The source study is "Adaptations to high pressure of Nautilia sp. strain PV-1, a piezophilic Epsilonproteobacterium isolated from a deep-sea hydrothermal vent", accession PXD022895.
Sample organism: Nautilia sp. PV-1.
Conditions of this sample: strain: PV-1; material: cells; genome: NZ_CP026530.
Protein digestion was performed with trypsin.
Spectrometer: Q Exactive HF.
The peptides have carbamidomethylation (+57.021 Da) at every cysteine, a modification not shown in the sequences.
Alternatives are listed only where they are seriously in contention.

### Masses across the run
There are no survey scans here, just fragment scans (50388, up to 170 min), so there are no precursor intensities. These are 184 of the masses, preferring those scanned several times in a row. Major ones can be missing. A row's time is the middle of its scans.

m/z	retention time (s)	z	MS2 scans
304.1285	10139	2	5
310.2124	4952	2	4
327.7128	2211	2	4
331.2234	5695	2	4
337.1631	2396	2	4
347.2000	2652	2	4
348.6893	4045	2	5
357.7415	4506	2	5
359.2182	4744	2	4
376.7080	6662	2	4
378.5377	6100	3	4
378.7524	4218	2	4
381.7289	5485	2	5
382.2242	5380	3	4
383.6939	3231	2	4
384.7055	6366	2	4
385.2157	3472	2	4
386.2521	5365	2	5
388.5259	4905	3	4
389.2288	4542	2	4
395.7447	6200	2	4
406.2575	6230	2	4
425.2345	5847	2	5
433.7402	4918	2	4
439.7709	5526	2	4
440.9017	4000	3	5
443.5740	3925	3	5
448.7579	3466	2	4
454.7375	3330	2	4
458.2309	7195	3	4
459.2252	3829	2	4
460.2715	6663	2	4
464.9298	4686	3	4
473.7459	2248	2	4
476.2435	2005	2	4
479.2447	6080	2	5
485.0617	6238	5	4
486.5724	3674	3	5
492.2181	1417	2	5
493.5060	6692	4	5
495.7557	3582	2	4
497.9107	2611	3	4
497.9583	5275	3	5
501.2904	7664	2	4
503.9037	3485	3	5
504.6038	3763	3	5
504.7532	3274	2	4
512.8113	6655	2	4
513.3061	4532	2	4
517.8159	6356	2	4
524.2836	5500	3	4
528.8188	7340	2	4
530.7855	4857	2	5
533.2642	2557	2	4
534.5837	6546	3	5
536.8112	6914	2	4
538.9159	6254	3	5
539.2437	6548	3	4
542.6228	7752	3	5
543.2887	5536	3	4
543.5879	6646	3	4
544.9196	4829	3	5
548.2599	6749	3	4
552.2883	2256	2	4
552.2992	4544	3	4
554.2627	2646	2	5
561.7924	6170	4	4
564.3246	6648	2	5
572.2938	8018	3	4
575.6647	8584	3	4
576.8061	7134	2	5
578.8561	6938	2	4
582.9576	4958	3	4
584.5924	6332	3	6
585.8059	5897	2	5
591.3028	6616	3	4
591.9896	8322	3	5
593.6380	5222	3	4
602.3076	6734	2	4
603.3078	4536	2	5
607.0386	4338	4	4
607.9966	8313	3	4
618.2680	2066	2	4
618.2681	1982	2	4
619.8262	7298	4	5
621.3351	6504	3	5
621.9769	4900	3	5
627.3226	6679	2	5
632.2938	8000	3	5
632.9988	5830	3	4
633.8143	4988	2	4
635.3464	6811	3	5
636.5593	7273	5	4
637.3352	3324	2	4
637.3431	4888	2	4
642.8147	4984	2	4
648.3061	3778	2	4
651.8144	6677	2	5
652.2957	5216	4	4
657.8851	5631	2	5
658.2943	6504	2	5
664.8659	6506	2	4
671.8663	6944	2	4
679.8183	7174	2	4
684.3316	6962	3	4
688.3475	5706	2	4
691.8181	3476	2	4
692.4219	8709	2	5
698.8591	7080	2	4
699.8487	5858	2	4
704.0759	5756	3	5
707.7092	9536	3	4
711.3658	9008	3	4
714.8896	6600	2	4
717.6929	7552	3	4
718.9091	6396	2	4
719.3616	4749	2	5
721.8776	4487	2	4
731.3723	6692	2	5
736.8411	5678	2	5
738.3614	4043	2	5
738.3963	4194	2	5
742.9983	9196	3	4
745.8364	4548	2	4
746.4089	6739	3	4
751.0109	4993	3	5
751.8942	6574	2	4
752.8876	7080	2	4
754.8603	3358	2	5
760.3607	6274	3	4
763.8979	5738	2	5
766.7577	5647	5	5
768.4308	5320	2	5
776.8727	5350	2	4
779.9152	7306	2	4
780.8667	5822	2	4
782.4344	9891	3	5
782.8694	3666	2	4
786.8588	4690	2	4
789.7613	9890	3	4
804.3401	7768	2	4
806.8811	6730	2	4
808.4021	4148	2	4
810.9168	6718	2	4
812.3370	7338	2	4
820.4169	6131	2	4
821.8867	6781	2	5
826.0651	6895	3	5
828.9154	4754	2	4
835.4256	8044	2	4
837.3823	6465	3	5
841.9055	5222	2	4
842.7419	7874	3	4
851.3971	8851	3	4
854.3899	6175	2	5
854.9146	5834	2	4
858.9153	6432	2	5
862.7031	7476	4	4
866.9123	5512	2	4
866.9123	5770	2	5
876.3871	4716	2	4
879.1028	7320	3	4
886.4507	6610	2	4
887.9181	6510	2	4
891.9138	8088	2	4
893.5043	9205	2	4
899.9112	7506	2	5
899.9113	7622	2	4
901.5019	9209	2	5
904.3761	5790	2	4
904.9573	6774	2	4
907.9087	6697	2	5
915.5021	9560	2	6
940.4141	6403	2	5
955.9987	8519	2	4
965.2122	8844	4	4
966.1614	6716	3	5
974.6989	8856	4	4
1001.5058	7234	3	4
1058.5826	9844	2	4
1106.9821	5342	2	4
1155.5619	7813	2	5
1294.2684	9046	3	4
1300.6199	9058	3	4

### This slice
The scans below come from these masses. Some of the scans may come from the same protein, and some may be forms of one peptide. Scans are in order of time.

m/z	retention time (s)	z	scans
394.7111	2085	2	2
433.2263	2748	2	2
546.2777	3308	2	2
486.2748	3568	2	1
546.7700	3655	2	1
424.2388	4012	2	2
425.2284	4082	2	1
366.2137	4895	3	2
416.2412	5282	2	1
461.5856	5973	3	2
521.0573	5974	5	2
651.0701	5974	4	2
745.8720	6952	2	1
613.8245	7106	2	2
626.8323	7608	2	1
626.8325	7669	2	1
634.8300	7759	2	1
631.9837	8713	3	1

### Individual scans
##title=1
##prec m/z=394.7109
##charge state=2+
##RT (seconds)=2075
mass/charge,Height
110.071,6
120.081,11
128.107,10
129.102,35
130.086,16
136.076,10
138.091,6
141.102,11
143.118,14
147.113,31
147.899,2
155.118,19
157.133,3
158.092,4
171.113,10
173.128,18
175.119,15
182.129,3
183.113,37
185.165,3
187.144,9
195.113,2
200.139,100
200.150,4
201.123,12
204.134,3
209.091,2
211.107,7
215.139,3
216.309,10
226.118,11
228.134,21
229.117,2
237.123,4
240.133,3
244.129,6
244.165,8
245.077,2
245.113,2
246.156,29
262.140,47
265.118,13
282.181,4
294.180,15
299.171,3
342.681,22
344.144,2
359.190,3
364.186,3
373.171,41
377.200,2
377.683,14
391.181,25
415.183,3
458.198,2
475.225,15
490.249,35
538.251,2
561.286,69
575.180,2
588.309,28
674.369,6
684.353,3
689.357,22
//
Leading candidate: NLAVEDK - probable
Protein: succinate dehydrogenase (NAMH_1126, B9LA64, Nautilia profundicola)
Peak identities: y_1-H2O+ at 129.102, y_1-NH3+ at 130.086, int. AV-CO at 143.118, y_1+ at 147.113, int. AV at 171.113, a_2+ at 200.139, int. VE-CO at 201.123, b_2-NH3+ at 211.107, b_2+ at 228.134, int. VE at 229.117, y_2-H2O+ at 244.129, int. ED at 245.077, y_2-NH3+ at 245.113, y_2+ at 262.140, b_3+ at 299.171, int. VED at 344.144, y_3-H2O+ at 373.171, y_3+ at 391.181, int. AVED at 415.183, y_4+ at 490.249, y_5+ at 561.286, y_6+ at 674.369

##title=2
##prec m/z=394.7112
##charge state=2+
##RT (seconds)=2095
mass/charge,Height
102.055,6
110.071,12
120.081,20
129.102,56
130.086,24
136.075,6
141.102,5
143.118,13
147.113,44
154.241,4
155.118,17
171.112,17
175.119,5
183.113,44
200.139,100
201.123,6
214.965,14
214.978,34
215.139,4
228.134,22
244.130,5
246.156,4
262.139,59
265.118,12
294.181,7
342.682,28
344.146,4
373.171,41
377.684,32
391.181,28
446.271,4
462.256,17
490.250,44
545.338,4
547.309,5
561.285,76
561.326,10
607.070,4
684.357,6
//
The same precursor as scan 1 and at about the same time. Recurring here: that scan's b_2+, y_1+, y_2+, y_3+, y_4+ and y_5+.
Leading candidate: NLAVEDK - probable
Protein: succinate dehydrogenase (NAMH_1126, B9LA64, Nautilia profundicola)
Peak identities: imm E at 102.055, y_1-H2O+ at 129.102, y_1-NH3+ at 130.086, int. AV-CO at 143.118, y_1+ at 147.113, int. AV at 171.112, a_2+ at 200.139, b_2+ at 228.134, y_2-H2O+ at 244.130, y_2+ at 262.139, int. VED at 344.146, y_3-H2O+ at 373.171, y_3+ at 391.181, y_4+ at 490.250, y_5+ at 561.285

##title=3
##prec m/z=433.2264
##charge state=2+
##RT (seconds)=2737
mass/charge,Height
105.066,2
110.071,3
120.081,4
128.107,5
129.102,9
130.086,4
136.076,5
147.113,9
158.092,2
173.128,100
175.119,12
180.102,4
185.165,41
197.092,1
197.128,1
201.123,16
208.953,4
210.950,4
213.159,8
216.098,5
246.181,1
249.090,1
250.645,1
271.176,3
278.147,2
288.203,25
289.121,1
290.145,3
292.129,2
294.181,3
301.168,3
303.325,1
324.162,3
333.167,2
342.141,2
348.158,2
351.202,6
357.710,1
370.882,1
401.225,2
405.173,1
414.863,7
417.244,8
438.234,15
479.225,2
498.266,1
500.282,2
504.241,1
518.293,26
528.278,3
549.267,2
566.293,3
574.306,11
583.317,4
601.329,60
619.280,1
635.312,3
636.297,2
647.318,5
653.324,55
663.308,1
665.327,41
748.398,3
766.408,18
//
Leading candidate: SIM[+15.9949]TEIR - confident
Protein: succinate dehydrogenase (NAMH_1126, B9LA64, Nautilia profundicola)
Peak identities: y_1-NH3+ at 158.092, a_2+ at 173.128, y_1+ at 175.119, b_2+ at 201.123, int. M[+15.9949]T at 249.090, y_4-H2O++ at 250.645, y_2-NH3+ at 271.176, y_2+ at 288.203, y_5-CH4SO++ at 301.168, y_5-H2O++ at 324.162, y_5++ at 333.167, b_3+ at 348.158, parent-CH4SO++ at 401.225, y_3+ at 417.244, y_4-H2O+ at 500.282, y_4+ at 518.293, y_5-CH4SO+ at 601.329, y_5-H2O+ at 647.318, y_5+ at 665.327

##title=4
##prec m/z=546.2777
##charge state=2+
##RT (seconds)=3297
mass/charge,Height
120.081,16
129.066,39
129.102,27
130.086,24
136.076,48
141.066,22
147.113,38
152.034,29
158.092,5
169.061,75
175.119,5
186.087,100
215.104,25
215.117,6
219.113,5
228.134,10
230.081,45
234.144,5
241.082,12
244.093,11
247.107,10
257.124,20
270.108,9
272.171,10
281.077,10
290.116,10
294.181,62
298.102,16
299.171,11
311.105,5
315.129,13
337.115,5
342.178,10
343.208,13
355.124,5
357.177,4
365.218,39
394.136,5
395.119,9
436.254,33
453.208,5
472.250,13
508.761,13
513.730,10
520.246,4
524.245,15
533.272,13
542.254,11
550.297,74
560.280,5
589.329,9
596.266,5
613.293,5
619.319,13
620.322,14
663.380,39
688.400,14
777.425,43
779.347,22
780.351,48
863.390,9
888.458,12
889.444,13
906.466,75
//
Leading candidate: GQENINAAFK - confident
Protein: Large ribosomal subunit protein bL25 (rplY, B9LA47, Nautilia profundicola)
Peak identities: imm F at 120.081, y_1-H2O+ at 129.102, y_1-NH3+ at 130.086, y_1+ at 147.113, a_2+ at 158.092, b_2-NH3+ at 169.061, b_2+ at 186.087, int. AF at 219.113, int. NI at 228.134, int. EN at 244.093, int. NAA at 257.124, y_2+ at 294.181, b_3-NH3+ at 298.102, int. INA at 299.171, b_3+ at 315.129, int. NIN at 342.178, int. ENI at 357.177, y_3+ at 365.218, y_4+ at 436.254, y_9-H2O++ at 508.761, b_5-H2O+ at 524.245, y_5-NH3+ at 533.272, b_5+ at 542.254, y_5+ at 550.297, y_6+ at 663.380, y_7+ at 777.425, y_8-H2O+ at 888.458, y_8-NH3+ at 889.444, y_8+ at 906.466

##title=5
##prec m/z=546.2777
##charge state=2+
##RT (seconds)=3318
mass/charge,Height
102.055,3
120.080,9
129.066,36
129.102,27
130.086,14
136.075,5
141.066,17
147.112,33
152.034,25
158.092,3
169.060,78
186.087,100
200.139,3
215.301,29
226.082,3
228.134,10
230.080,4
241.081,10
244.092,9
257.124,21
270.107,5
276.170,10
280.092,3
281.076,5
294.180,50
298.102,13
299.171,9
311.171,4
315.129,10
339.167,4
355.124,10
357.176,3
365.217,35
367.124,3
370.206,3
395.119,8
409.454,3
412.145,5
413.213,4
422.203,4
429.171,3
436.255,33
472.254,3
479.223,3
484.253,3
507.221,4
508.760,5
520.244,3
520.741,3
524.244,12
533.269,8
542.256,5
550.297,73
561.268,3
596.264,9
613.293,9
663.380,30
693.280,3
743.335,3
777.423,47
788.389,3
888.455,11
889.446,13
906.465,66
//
The same precursor as scan 4 and at about the same time. The peaks in common include scan 4's y_1+, y_2+, y_3+, y_4+, y_5+, y_6+, y_7+ and y_8+.
Leading candidate: GQENINAAFK - confident
Protein: Large ribosomal subunit protein bL25 (rplY, B9LA47, Nautilia profundicola)
Peak identities: imm E at 102.055, imm F at 120.080, y_1-H2O+ at 129.102, y_1-NH3+ at 130.086, y_1+ at 147.112, a_2+ at 158.092, b_2-NH3+ at 169.060, b_2+ at 186.087, int. NI-CO at 200.139, int. EN-H2O at 226.082, int. NI at 228.134, int. EN at 244.092, int. NAA at 257.124, y_2-H2O+ at 276.170, y_2+ at 294.180, b_3-NH3+ at 298.102, int. INA at 299.171, b_3+ at 315.129, int. ENI-H2O at 339.167, int. ENI at 357.176, y_3+ at 365.217, int. INAA at 370.206, b_4-NH3+ at 412.145, int. NINA at 413.213, b_4+ at 429.171, y_4+ at 436.255, y_9-H2O++ at 508.760, b_5-H2O+ at 524.244, y_5-NH3+ at 533.269, b_5+ at 542.256, y_5+ at 550.297, y_6+ at 663.380, y_7+ at 777.423, y_8-H2O+ at 888.455, y_8-NH3+ at 889.446, y_8+ at 906.465

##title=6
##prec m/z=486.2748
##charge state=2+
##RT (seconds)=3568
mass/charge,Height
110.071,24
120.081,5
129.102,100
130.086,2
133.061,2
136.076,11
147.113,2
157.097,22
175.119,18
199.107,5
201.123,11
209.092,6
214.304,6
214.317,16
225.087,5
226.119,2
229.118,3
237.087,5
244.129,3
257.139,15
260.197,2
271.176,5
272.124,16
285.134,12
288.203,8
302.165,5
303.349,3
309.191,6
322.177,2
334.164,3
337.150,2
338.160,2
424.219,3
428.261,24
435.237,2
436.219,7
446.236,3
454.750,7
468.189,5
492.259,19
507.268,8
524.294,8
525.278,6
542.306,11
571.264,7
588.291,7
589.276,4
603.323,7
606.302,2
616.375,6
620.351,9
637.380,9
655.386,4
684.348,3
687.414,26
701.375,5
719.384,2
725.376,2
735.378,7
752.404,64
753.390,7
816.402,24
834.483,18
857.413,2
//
Leading candidate: HFAGSLAIR - likely
Protein: Hydrogenase subunit (NAMH_0749, B9L944, Nautilia profundicola), if the peptide is right
Peak identities: imm H at 110.071, imm F at 120.081, y_1+ at 175.119, a_2+ at 257.139, y_2-NH3+ at 271.176, b_2+ at 285.134, y_2+ at 288.203, b_3-H2O+ at 338.160, y_6+ at 616.375, b_7+ at 684.348, y_7+ at 687.414, y_8+ at 834.483

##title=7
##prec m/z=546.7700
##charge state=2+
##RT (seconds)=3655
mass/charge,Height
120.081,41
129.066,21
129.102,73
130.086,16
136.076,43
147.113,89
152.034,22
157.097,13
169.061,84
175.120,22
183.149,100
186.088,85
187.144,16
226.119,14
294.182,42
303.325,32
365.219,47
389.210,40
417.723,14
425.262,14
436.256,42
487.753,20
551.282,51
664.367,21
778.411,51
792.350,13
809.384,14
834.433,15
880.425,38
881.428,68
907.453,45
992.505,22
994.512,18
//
Compared with scan 4, the neutral mass is about 0.98 Da heavier. Recurring here: scan 4's b_2+, y_1+, y_2+, y_3+ and y_4+. Shifted by that mass: that scan's y_5+ to 551.282, y_6+ to 664.367, y_7+ to 778.411, y_8+ to 907.453.
Leading candidate: GQENIN[+0.9840]AAFK - confident
Protein: Large ribosomal subunit protein bL25 (rplY, B9LA47, Nautilia profundicola)
Peak identities: imm F at 120.081, y_1-H2O+ at 129.102, y_1-NH3+ at 130.086, y_1+ at 147.113, b_2-NH3+ at 169.061, b_2+ at 186.088, y_2+ at 294.182, y_3+ at 365.219, y_4+ at 436.256, y_5+ at 551.282, y_6+ at 664.367, y_7+ at 778.411, y_8+ at 907.453

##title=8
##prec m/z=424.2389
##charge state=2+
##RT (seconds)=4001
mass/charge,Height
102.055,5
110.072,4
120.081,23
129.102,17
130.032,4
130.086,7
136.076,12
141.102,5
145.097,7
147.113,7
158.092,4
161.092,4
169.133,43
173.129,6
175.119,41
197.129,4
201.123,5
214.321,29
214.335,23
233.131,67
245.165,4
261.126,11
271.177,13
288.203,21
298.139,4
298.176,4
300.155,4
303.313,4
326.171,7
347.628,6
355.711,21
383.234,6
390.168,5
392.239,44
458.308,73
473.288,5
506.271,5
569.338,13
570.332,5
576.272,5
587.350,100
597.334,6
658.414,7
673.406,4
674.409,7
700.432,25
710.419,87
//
Leading candidate: M[+15.9949]LEGIIR - confident
Protein: Large ribosomal subunit protein bL25 (rplY, B9LA47, Nautilia profundicola)
Peak identities: imm E at 102.055, y_1-NH3+ at 158.092, y_1+ at 175.119, b_2-CH4SO+ at 197.129, a_2+ at 233.131, b_2+ at 261.126, y_2-NH3+ at 271.177, y_2+ at 288.203, int. LEG at 300.155, b_3-CH4SO+ at 326.171, b_3+ at 390.168, parent-CH4SO++ at 392.239, y_4+ at 458.308, y_5-H2O+ at 569.338, y_5+ at 587.350, y_6+ at 700.432

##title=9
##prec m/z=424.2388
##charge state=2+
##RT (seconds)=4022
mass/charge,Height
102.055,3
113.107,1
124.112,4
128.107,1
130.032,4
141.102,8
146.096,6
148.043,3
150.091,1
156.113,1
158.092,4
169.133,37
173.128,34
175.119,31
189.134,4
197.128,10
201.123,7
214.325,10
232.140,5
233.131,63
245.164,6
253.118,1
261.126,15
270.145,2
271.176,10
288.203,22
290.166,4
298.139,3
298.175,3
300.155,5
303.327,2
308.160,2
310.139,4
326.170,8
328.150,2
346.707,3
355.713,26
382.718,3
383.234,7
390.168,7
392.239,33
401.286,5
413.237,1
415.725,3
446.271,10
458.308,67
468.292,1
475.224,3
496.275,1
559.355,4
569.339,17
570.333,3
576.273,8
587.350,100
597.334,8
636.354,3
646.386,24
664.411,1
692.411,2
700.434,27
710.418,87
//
Same precursor as scan 8 and at about the same time. Recurring here: that scan's b_2+, b_3+, y_1+, y_2+, y_4+, y_5+ and y_6+.
Leading candidate: M[+15.9949]LEGIIR - confident
Protein: Large ribosomal subunit protein bL25 (rplY, B9LA47, Nautilia profundicola)
Peak identities: imm E at 102.055, y_1-NH3+ at 158.092, y_1+ at 175.119, b_2-CH4SO+ at 197.128, a_2+ at 233.131, b_2+ at 261.126, y_2-NH3+ at 271.176, y_2+ at 288.203, int. LEG at 300.155, b_3-CH4SO+ at 326.170, b_3+ at 390.168, parent-CH4SO++ at 392.239, y_3+ at 401.286, int. LEGI at 413.237, parent-NH3++ at 415.725, y_4+ at 458.308, b_5-CH4SO+ at 496.275, y_5-H2O+ at 569.339, y_5+ at 587.350, y_6+ at 700.434

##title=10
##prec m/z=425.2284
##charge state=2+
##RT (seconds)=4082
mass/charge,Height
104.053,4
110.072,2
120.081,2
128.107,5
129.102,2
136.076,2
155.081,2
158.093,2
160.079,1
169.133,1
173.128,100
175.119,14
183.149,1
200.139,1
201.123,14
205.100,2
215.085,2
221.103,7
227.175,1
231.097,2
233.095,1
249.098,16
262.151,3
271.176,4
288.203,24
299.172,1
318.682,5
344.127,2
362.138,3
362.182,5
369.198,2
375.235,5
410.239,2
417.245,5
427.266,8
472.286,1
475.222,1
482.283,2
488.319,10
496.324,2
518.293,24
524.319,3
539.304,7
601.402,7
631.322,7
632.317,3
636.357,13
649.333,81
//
Relative to scan 3, the neutral mass is about 16.00 Da lighter. Shared peaks include that scan's b_2+, y_1+, y_2+, y_3+ and y_4+. Moved by the same mass: that scan's y_5+ to 649.333.
Leading candidate: SIMTEIR - confident
Protein: succinate dehydrogenase (NAMH_1126, B9LA64, Nautilia profundicola)
Peak identities: imm M at 104.053, y_1-NH3+ at 158.093, a_2+ at 173.128, y_1+ at 175.119, b_2+ at 201.123, int. MT-CO at 205.100, int. MT-H2O at 215.085, int. TE at 231.097, int. MT at 233.095, y_2-NH3+ at 271.176, y_2+ at 288.203, int. MTE-H2O at 344.127, int. MTE at 362.138, y_3+ at 417.245, int. IMTE at 475.222, y_4+ at 518.293, y_5-H2O+ at 631.322, y_5+ at 649.333
Apparently also in the isolation window: KQGIPIPGIGHR (3+, m/z 424.92): y_3+ at 369.198, b_4+ at 427.266, y_4+ at 482.283, b_5+ at 524.319, y_5+ at 539.304, y_6+ at 636.357

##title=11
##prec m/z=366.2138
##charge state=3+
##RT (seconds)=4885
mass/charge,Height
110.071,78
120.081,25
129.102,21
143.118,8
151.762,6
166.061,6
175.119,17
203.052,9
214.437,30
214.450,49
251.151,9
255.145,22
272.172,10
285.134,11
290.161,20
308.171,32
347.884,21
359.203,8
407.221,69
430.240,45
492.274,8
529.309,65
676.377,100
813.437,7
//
Leading candidate: LGIHFVASPR - confident
Protein: Hydrogenase subunit (NAMH_0749, B9L944, Nautilia profundicola)
Peak identities: imm H at 110.071, imm F at 120.081, a_2+ at 143.118, y_1+ at 175.119, int. IH at 251.151, y_2-NH3+ at 255.145, y_2+ at 272.172, int. HF at 285.134, int. GIH at 308.171, y_3+ at 359.203, y_7++ at 407.221, y_4+ at 430.240, y_9++ at 492.274, y_5+ at 529.309, y_6+ at 676.377, y_7+ at 813.437

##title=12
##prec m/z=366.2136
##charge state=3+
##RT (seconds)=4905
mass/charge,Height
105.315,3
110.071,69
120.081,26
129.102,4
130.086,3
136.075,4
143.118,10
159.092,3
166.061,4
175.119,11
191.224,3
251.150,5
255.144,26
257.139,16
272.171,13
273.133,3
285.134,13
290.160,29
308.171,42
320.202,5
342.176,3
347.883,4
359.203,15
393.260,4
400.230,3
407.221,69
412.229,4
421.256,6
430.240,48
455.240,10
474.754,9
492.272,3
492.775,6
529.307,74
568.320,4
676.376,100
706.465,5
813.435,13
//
The same precursor as scan 11 and at about the same time. Shared peaks include that scan's y_2+, y_3+, y_4+, y_5+, y_6+, y_7+, y_7++ and y_9++.
Leading candidate: LGIHFVASPR - confident
Protein: Hydrogenase subunit (NAMH_0749, B9L944, Nautilia profundicola)
Peak identities: imm H at 110.071, imm F at 120.081, a_2+ at 143.118, y_1+ at 175.119, int. IH at 251.150, y_2-NH3+ at 255.144, int. HF-CO at 257.139, y_2+ at 272.171, int. HF at 285.134, int. GIH at 308.171, y_3-NH3+ at 342.176, y_3+ at 359.203, a_4+ at 393.260, y_7++ at 407.221, y_4-H2O+ at 412.229, b_4+ at 421.256, y_4+ at 430.240, int. GIHF at 455.240, y_9++ at 492.272, y_5+ at 529.307, b_5+ at 568.320, y_6+ at 676.376, y_7+ at 813.435

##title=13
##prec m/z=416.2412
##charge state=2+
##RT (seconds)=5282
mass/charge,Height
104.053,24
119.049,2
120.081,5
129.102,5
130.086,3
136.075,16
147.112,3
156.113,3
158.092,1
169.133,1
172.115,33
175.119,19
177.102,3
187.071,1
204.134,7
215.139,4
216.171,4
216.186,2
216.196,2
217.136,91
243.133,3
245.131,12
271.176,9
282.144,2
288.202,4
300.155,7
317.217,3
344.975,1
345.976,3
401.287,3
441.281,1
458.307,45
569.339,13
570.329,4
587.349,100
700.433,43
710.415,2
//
Relative to scan 9, the neutral mass is about 16.00 Da lighter. The peaks in common include that scan's y_1+, y_2+, y_3+, y_4+, y_5+ and y_6+. Moved by the same mass: that scan's b_2+ to 245.131.
Leading candidate: MLEGIIR - confident
Protein: Large ribosomal subunit protein bL25 (rplY, B9LA47, Nautilia profundicola)
Peak identities: imm M at 104.053, y_1-NH3+ at 158.092, y_1+ at 175.119, int. EG at 187.071, int. LE-CO at 215.139, a_2+ at 217.136, int. LE at 243.133, b_2+ at 245.131, y_2-NH3+ at 271.176, int. LEG-H2O at 282.144, y_2+ at 288.202, int. LEG at 300.155, y_3+ at 401.287, y_4-NH3+ at 441.281, y_4+ at 458.307, y_5-H2O+ at 569.339, y_5-NH3+ at 570.329, y_5+ at 587.349, y_6+ at 700.433

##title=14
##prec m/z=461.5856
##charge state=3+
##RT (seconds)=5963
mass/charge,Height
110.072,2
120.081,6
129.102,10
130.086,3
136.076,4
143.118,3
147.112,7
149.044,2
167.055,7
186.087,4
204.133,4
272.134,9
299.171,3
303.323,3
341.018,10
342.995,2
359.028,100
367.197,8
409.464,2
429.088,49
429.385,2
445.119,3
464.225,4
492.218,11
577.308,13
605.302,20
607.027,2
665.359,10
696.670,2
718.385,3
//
Leading candidate: RDGYLIANIYGK - confident
Protein: Large ribosomal subunit protein bL25 (rplY, B9LA47, Nautilia profundicola)
Peak identities: y_1-H2O+ at 129.102, y_1-NH3+ at 130.086, imm Y at 136.076, y_1+ at 147.112, y_2+ at 204.133, b_2+ at 272.134, int. IAN at 299.171, y_3+ at 367.197, a_4+ at 464.225, b_4+ at 492.218, a_5+ at 577.308, b_5+ at 605.302, y_6+ at 665.359, b_6+ at 718.385

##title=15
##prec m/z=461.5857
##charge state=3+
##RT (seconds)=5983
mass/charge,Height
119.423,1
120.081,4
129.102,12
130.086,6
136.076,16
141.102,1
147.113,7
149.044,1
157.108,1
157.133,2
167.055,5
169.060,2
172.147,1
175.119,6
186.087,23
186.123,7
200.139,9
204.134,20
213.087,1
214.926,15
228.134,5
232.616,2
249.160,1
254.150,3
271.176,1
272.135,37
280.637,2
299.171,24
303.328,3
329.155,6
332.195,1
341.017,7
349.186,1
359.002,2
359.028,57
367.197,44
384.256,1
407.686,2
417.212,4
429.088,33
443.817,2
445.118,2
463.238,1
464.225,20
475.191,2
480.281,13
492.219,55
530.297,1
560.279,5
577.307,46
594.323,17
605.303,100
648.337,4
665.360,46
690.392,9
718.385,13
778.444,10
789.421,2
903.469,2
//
The same precursor as scan 14 and at about the same time. Shared peaks include scan 14's b_2+, b_4+, b_5+, b_6+, y_1+, y_2+, y_3+ and y_6+.
Leading candidate: RDGYLIANIYGK - confident
Protein: Large ribosomal subunit protein bL25 (rplY, B9LA47, Nautilia profundicola)
Peak identities: y_1-H2O+ at 129.102, y_1-NH3+ at 130.086, imm Y at 136.076, y_1+ at 147.113, int. AN at 186.087, y_2-H2O+ at 186.123, int. NI-CO at 200.139, y_2+ at 204.134, int. NI at 228.134, b_2+ at 272.135, int. IAN at 299.171, b_3+ at 329.155, y_3-H2O+ at 349.186, y_3+ at 367.197, a_4+ at 464.225, b_4-NH3+ at 475.191, y_4+ at 480.281, b_4+ at 492.219, a_5+ at 577.307, y_5+ at 594.323, b_5+ at 605.303, y_6-NH3+ at 648.337, y_6+ at 665.360, a_6+ at 690.392, b_6+ at 718.385, y_7+ at 778.444, b_7+ at 789.421, b_8+ at 903.469

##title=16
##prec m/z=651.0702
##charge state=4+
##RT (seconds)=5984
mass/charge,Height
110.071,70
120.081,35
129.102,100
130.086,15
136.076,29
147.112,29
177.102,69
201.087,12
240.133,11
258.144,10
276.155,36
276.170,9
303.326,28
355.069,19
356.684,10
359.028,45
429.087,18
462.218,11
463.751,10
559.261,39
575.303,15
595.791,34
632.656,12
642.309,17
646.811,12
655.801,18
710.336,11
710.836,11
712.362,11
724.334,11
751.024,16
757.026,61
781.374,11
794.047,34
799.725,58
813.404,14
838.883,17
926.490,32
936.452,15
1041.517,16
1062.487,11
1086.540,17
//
Leading candidate: GFKDEEGREYVHLDLTHLGEEK - confident
Protein: succinate dehydrogenase (NAMH_1126, B9LA64, Nautilia profundicola)
Peak identities: imm H at 110.071, imm F at 120.081, y_1-H2O+ at 129.102, y_1-NH3+ at 130.086, imm Y at 136.076, y_1+ at 147.112, a_2+ at 177.102, y_2-H2O+ at 258.144, y_2+ at 276.155, int. FK at 276.170, y_6++ at 356.684, y_4+ at 462.218, y_8++ at 463.751, b_14+++ at 559.261, y_5+ at 575.303, y_16+++ at 632.656, parent-NH3++++ at 646.811, b_11++ at 655.801, y_6+ at 712.362, b_12++ at 724.334, y_19+++ at 757.026, y_20+++ at 799.725, y_7+ at 813.404, y_8+ at 926.490, b_16-H2O++ at 936.452, y_9+ at 1041.517

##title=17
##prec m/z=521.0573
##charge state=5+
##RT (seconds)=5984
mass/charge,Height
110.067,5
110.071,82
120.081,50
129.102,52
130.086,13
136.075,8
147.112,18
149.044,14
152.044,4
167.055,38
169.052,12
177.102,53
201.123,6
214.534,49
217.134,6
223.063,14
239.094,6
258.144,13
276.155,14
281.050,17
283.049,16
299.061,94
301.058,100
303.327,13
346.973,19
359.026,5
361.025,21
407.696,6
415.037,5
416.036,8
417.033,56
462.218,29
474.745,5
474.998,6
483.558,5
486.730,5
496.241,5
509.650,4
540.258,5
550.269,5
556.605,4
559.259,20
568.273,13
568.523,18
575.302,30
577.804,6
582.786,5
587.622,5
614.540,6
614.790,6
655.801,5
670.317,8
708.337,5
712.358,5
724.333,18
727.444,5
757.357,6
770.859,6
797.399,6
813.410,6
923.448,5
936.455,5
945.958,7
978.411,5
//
The same neutral mass as scan 16, at another charge and at about the same time. The peaks in common include scan 16's b_12++, b_14+++, y_1+, y_2+, y_4+, y_5+, y_6+ and y_7+.
Leading candidate: GFKDEEGREYVHLDLTHLGEEK - probable
Protein: succinate dehydrogenase (NAMH_1126, B9LA64, Nautilia profundicola)
Peak identities: imm H at 110.071, imm F at 120.081, y_1-H2O+ at 129.102, y_1-NH3+ at 130.086, imm Y at 136.075, y_1+ at 147.112, a_2+ at 177.102, y_2-H2O+ at 258.144, y_2+ at 276.155, y_4+ at 462.218, y_21^5 at 509.650, b_14+++ at 559.259, y_5+ at 575.302, y_10++ at 577.804, b_11++ at 655.801, y_6+ at 712.358, b_12++ at 724.333, y_7+ at 813.410, b_16-H2O++ at 936.455

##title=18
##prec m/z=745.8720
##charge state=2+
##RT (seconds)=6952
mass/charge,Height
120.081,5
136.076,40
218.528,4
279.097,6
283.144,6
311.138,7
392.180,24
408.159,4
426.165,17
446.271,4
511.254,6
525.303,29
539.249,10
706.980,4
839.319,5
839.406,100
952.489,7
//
Leading candidate: IDYFIPGCPPSPK - probable
Protein: Hydrogenase subunit (NAMH_0749, B9L944, Nautilia profundicola)
Peak identities: imm F at 120.081, imm Y at 136.076, int. DY at 279.097, int. YF-CO at 283.144, int. YF at 311.138, b_3+ at 392.180, int. DYF at 426.165, a_4+ at 511.254, y_5+ at 525.303, b_4+ at 539.249, y_8+ at 839.406, y_9+ at 952.489

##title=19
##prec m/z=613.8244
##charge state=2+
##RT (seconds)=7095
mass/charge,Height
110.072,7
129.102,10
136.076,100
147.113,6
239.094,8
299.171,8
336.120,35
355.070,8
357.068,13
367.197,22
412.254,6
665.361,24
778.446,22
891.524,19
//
Compared with scan 14, the neutral mass is about 156.10 Da lighter. Shared peaks include that scan's y_1+, y_3+ and y_6+. Moved by the same mass: that scan's b_4+ to 336.120 (b_3+ here).
Leading candidate: DGYLIANIYGK - confident
Protein: Large ribosomal subunit protein bL25 (rplY, B9LA47, Nautilia profundicola)
Peak identities: y_1-H2O+ at 129.102, imm Y at 136.076, y_1+ at 147.113, int. IAN at 299.171, b_3+ at 336.120, y_3+ at 367.197, int. LIAN at 412.254, y_6+ at 665.361, y_7+ at 778.446, y_8+ at 891.524

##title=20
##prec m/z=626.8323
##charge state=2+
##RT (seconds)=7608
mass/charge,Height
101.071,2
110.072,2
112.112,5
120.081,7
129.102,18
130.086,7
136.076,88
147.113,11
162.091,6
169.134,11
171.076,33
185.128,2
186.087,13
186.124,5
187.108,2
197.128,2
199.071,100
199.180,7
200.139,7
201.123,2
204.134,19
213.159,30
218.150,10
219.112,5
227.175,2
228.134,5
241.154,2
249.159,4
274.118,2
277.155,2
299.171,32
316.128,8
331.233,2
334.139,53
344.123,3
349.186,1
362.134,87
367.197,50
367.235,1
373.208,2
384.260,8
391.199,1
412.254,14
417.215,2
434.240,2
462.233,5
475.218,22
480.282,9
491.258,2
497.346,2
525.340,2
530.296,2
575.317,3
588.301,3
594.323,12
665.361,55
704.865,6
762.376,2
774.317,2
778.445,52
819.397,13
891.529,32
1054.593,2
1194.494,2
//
Relative to scan 19, this peptide measures about 26.02 Da heavier. The peaks in common include scan 19's y_1+, y_3+, y_6+, y_7+ and y_8+. Shifted by that mass: scan 19's b_3+ to 362.134.
Leading candidate: [+26.0157]-DGYLIANIYGK - probable
Protein: Large ribosomal subunit protein bL25 (rplY, B9LA47, Nautilia profundicola)
Peak identities: y_1-H2O+ at 129.102, y_1-NH3+ at 130.086, imm Y at 136.076, y_1+ at 147.113, a_2+ at 171.076, int. IA at 185.128, int. AN at 186.087, y_2-H2O+ at 186.124, y_2-NH3+ at 187.108, b_2+ at 199.071, int. LI-CO at 199.180, int. NI-CO at 200.139, y_2+ at 204.134, int. LI at 227.175, int. NI at 228.134, int. YL-CO at 249.159, int. YL at 277.155, int. IAN at 299.171, a_3+ at 334.139, b_3-H2O+ at 344.123, y_3-H2O+ at 349.186, b_3+ at 362.134, y_3+ at 367.197, int. NIY at 391.199, int. LIAN at 412.254, int. ANIY at 462.233, b_4+ at 475.218, y_4+ at 480.282, b_5+ at 588.301, y_5+ at 594.323, y_6+ at 665.361, y_7+ at 778.445, y_8+ at 891.529, y_9+ at 1054.593

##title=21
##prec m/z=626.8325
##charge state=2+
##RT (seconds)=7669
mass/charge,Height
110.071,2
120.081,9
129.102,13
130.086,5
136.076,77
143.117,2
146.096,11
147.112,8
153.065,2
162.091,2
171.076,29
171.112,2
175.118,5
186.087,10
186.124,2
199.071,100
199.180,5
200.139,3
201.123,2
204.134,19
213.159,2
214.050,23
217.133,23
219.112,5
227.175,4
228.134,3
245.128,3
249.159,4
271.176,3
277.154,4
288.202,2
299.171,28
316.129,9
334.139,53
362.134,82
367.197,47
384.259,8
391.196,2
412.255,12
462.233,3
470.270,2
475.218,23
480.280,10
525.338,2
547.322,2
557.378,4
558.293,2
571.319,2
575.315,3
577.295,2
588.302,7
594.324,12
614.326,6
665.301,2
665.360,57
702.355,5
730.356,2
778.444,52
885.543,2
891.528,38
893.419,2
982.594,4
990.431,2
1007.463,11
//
The same precursor as scan 20. Recurring here: scan 20's y_1+, y_2+, y_3+, y_4+, y_5+, y_6+, y_7+ and y_8+.
Leading candidate: [+26.0157]-DGYLIANIYGK - probable
Protein: Large ribosomal subunit protein bL25 (rplY, B9LA47, Nautilia profundicola)
Peak identities: y_1-H2O+ at 129.102, y_1-NH3+ at 130.086, imm Y at 136.076, y_1+ at 147.112, a_2+ at 171.076, int. AN at 186.087, y_2-H2O+ at 186.124, b_2+ at 199.071, int. LI-CO at 199.180, int. NI-CO at 200.139, y_2+ at 204.134, int. LI at 227.175, int. NI at 228.134, int. YL-CO at 249.159, int. YL at 277.154, int. IAN at 299.171, a_3+ at 334.139, b_3+ at 362.134, y_3+ at 367.197, int. NIY at 391.196, int. LIAN at 412.255, int. ANIY at 462.233, b_4+ at 475.218, y_4+ at 480.280, y_5-NH3+ at 577.295, b_5+ at 588.302, y_5+ at 594.324, y_6+ at 665.360, y_7+ at 778.444, y_8+ at 891.528

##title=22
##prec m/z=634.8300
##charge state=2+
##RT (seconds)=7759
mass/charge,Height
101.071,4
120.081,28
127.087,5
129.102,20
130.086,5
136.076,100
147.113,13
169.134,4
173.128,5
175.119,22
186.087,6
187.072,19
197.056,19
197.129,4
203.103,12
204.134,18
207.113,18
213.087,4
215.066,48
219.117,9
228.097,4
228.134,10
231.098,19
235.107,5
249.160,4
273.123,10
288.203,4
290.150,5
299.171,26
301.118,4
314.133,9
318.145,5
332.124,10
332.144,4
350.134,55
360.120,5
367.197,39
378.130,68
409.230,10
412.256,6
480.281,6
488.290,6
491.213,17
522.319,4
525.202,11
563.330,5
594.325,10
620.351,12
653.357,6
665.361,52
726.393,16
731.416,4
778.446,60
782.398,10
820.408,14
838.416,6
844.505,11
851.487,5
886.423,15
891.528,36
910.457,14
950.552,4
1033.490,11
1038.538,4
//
Compared with scan 19, the neutral mass is about 42.01 Da heavier. The peaks in common include that scan's y_1+, y_3+, y_6+, y_7+ and y_8+. Shifted by that mass: scan 19's b_3+ to 378.130.
Leading candidate: [+42.0106]-DGYLIANIYGK - likely
Protein: Large ribosomal subunit protein bL25 (rplY, B9LA47, Nautilia profundicola), if the peptide is right
Peak identities: y_1-H2O+ at 129.102, y_1-NH3+ at 130.086, imm Y at 136.076, y_1+ at 147.113, int. AN at 186.087, a_2+ at 187.072, b_2-H2O+ at 197.056, y_2+ at 204.134, b_2+ at 215.066, int. NI at 228.134, int. IAN at 299.171, a_3+ at 350.134, b_3-H2O+ at 360.120, y_3+ at 367.197, b_3+ at 378.130, int. LIAN at 412.256, y_4+ at 480.281, b_4+ at 491.213, y_5+ at 594.325, y_6+ at 665.361, y_7+ at 778.446, y_8+ at 891.528

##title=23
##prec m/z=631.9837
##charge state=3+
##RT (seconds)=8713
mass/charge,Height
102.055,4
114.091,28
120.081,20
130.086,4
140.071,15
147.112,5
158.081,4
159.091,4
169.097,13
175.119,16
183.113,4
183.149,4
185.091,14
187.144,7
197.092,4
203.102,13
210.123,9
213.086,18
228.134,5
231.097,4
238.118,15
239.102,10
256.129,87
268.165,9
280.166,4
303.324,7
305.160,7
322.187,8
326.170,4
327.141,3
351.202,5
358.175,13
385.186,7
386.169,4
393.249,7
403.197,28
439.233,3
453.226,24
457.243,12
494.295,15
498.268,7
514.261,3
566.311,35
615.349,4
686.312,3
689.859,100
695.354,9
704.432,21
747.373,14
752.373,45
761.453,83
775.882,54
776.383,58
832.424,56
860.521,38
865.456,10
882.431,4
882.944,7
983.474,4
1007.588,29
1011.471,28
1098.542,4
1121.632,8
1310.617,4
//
Leading candidate: ETLGDLRDELGEIMFR - confident
Protein: succinate dehydrogenase (NAMH_1126, B9LA64, Nautilia profundicola)
Peak identities: a_1+ at 102.055, imm F at 120.081, y_1+ at 175.119, a_2+ at 203.102, b_2-H2O+ at 213.086, b_2+ at 231.097, y_2-NH3+ at 305.160, y_2+ at 322.187, b_3-H2O+ at 326.170, y_3+ at 453.226, int. LRDE at 514.261, y_4+ at 566.311, y_11++ at 689.859, y_5+ at 695.354, y_12++ at 747.373, y_6+ at 752.373, y_13++ at 775.882, y_13++ isotope at 776.383, y_14++ at 832.424, y_7+ at 865.456, b_8-H2O+ at 882.431, y_15++ at 882.944, b_9-H2O+ at 1011.471, b_12-H2O+ at 1310.617

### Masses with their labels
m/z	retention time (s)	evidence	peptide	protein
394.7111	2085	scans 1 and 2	NLAVEDK	succinate dehydrogenase (B9LA64)
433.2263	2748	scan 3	SIM[+15.9949]TEIR	succinate dehydrogenase (B9LA64)
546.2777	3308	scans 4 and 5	GQENINAAFK	rplY
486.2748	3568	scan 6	HFAGSLAIR (uncertain)	Hydrogenase subunit (B9L944), if the peptide is right
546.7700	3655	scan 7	GQENIN[+0.9840]AAFK	rplY
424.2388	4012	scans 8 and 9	M[+15.9949]LEGIIR	rplY
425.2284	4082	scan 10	SIMTEIR	succinate dehydrogenase (B9LA64)
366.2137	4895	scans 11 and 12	LGIHFVASPR	Hydrogenase subunit (B9L944)
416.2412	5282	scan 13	MLEGIIR	rplY
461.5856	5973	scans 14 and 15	RDGYLIANIYGK	rplY
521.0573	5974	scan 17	GFKDEEGREYVHLDLTHLGEEK	succinate dehydrogenase (B9LA64)
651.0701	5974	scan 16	GFKDEEGREYVHLDLTHLGEEK	succinate dehydrogenase (B9LA64)
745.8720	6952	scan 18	IDYFIPGCPPSPK	Hydrogenase subunit (B9L944)
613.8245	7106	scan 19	DGYLIANIYGK	rplY
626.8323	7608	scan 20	[+26.0157]-DGYLIANIYGK	rplY
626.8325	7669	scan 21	[+26.0157]-DGYLIANIYGK	rplY
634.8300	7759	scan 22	[+42.0106]-DGYLIANIYGK (uncertain)	rplY, if the peptide is right
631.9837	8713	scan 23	ETLGDLRDELGEIMFR	succinate dehydrogenase (B9LA64)

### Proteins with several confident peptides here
- Scans 1, 2, 3, 10, 16, 17 and 23: 4 peptides of succinate dehydrogenase (NAMH_1126, B9LA64, Nautilia profundicola). These scans cover residues 283-289, 293-314, 435-450 and 478-484 of its 568 residues.
- Scans 4, 5, 7, 8, 9, 13, 14, 15, 19, 20 and 21: 4 peptides of Large ribosomal subunit protein bL25 (rplY, B9LA47, Nautilia profundicola). These scans cover residues 1-7 and 20-41 of its 178 residues. Scan 22 may belong here too.
- Scans 11, 12 and 18: 2 peptides of Hydrogenase subunit (NAMH_0749, B9L944, Nautilia profundicola). These scans cover residues 73-82 and 140-152 of its 166 residues. Scan 6 may belong here too.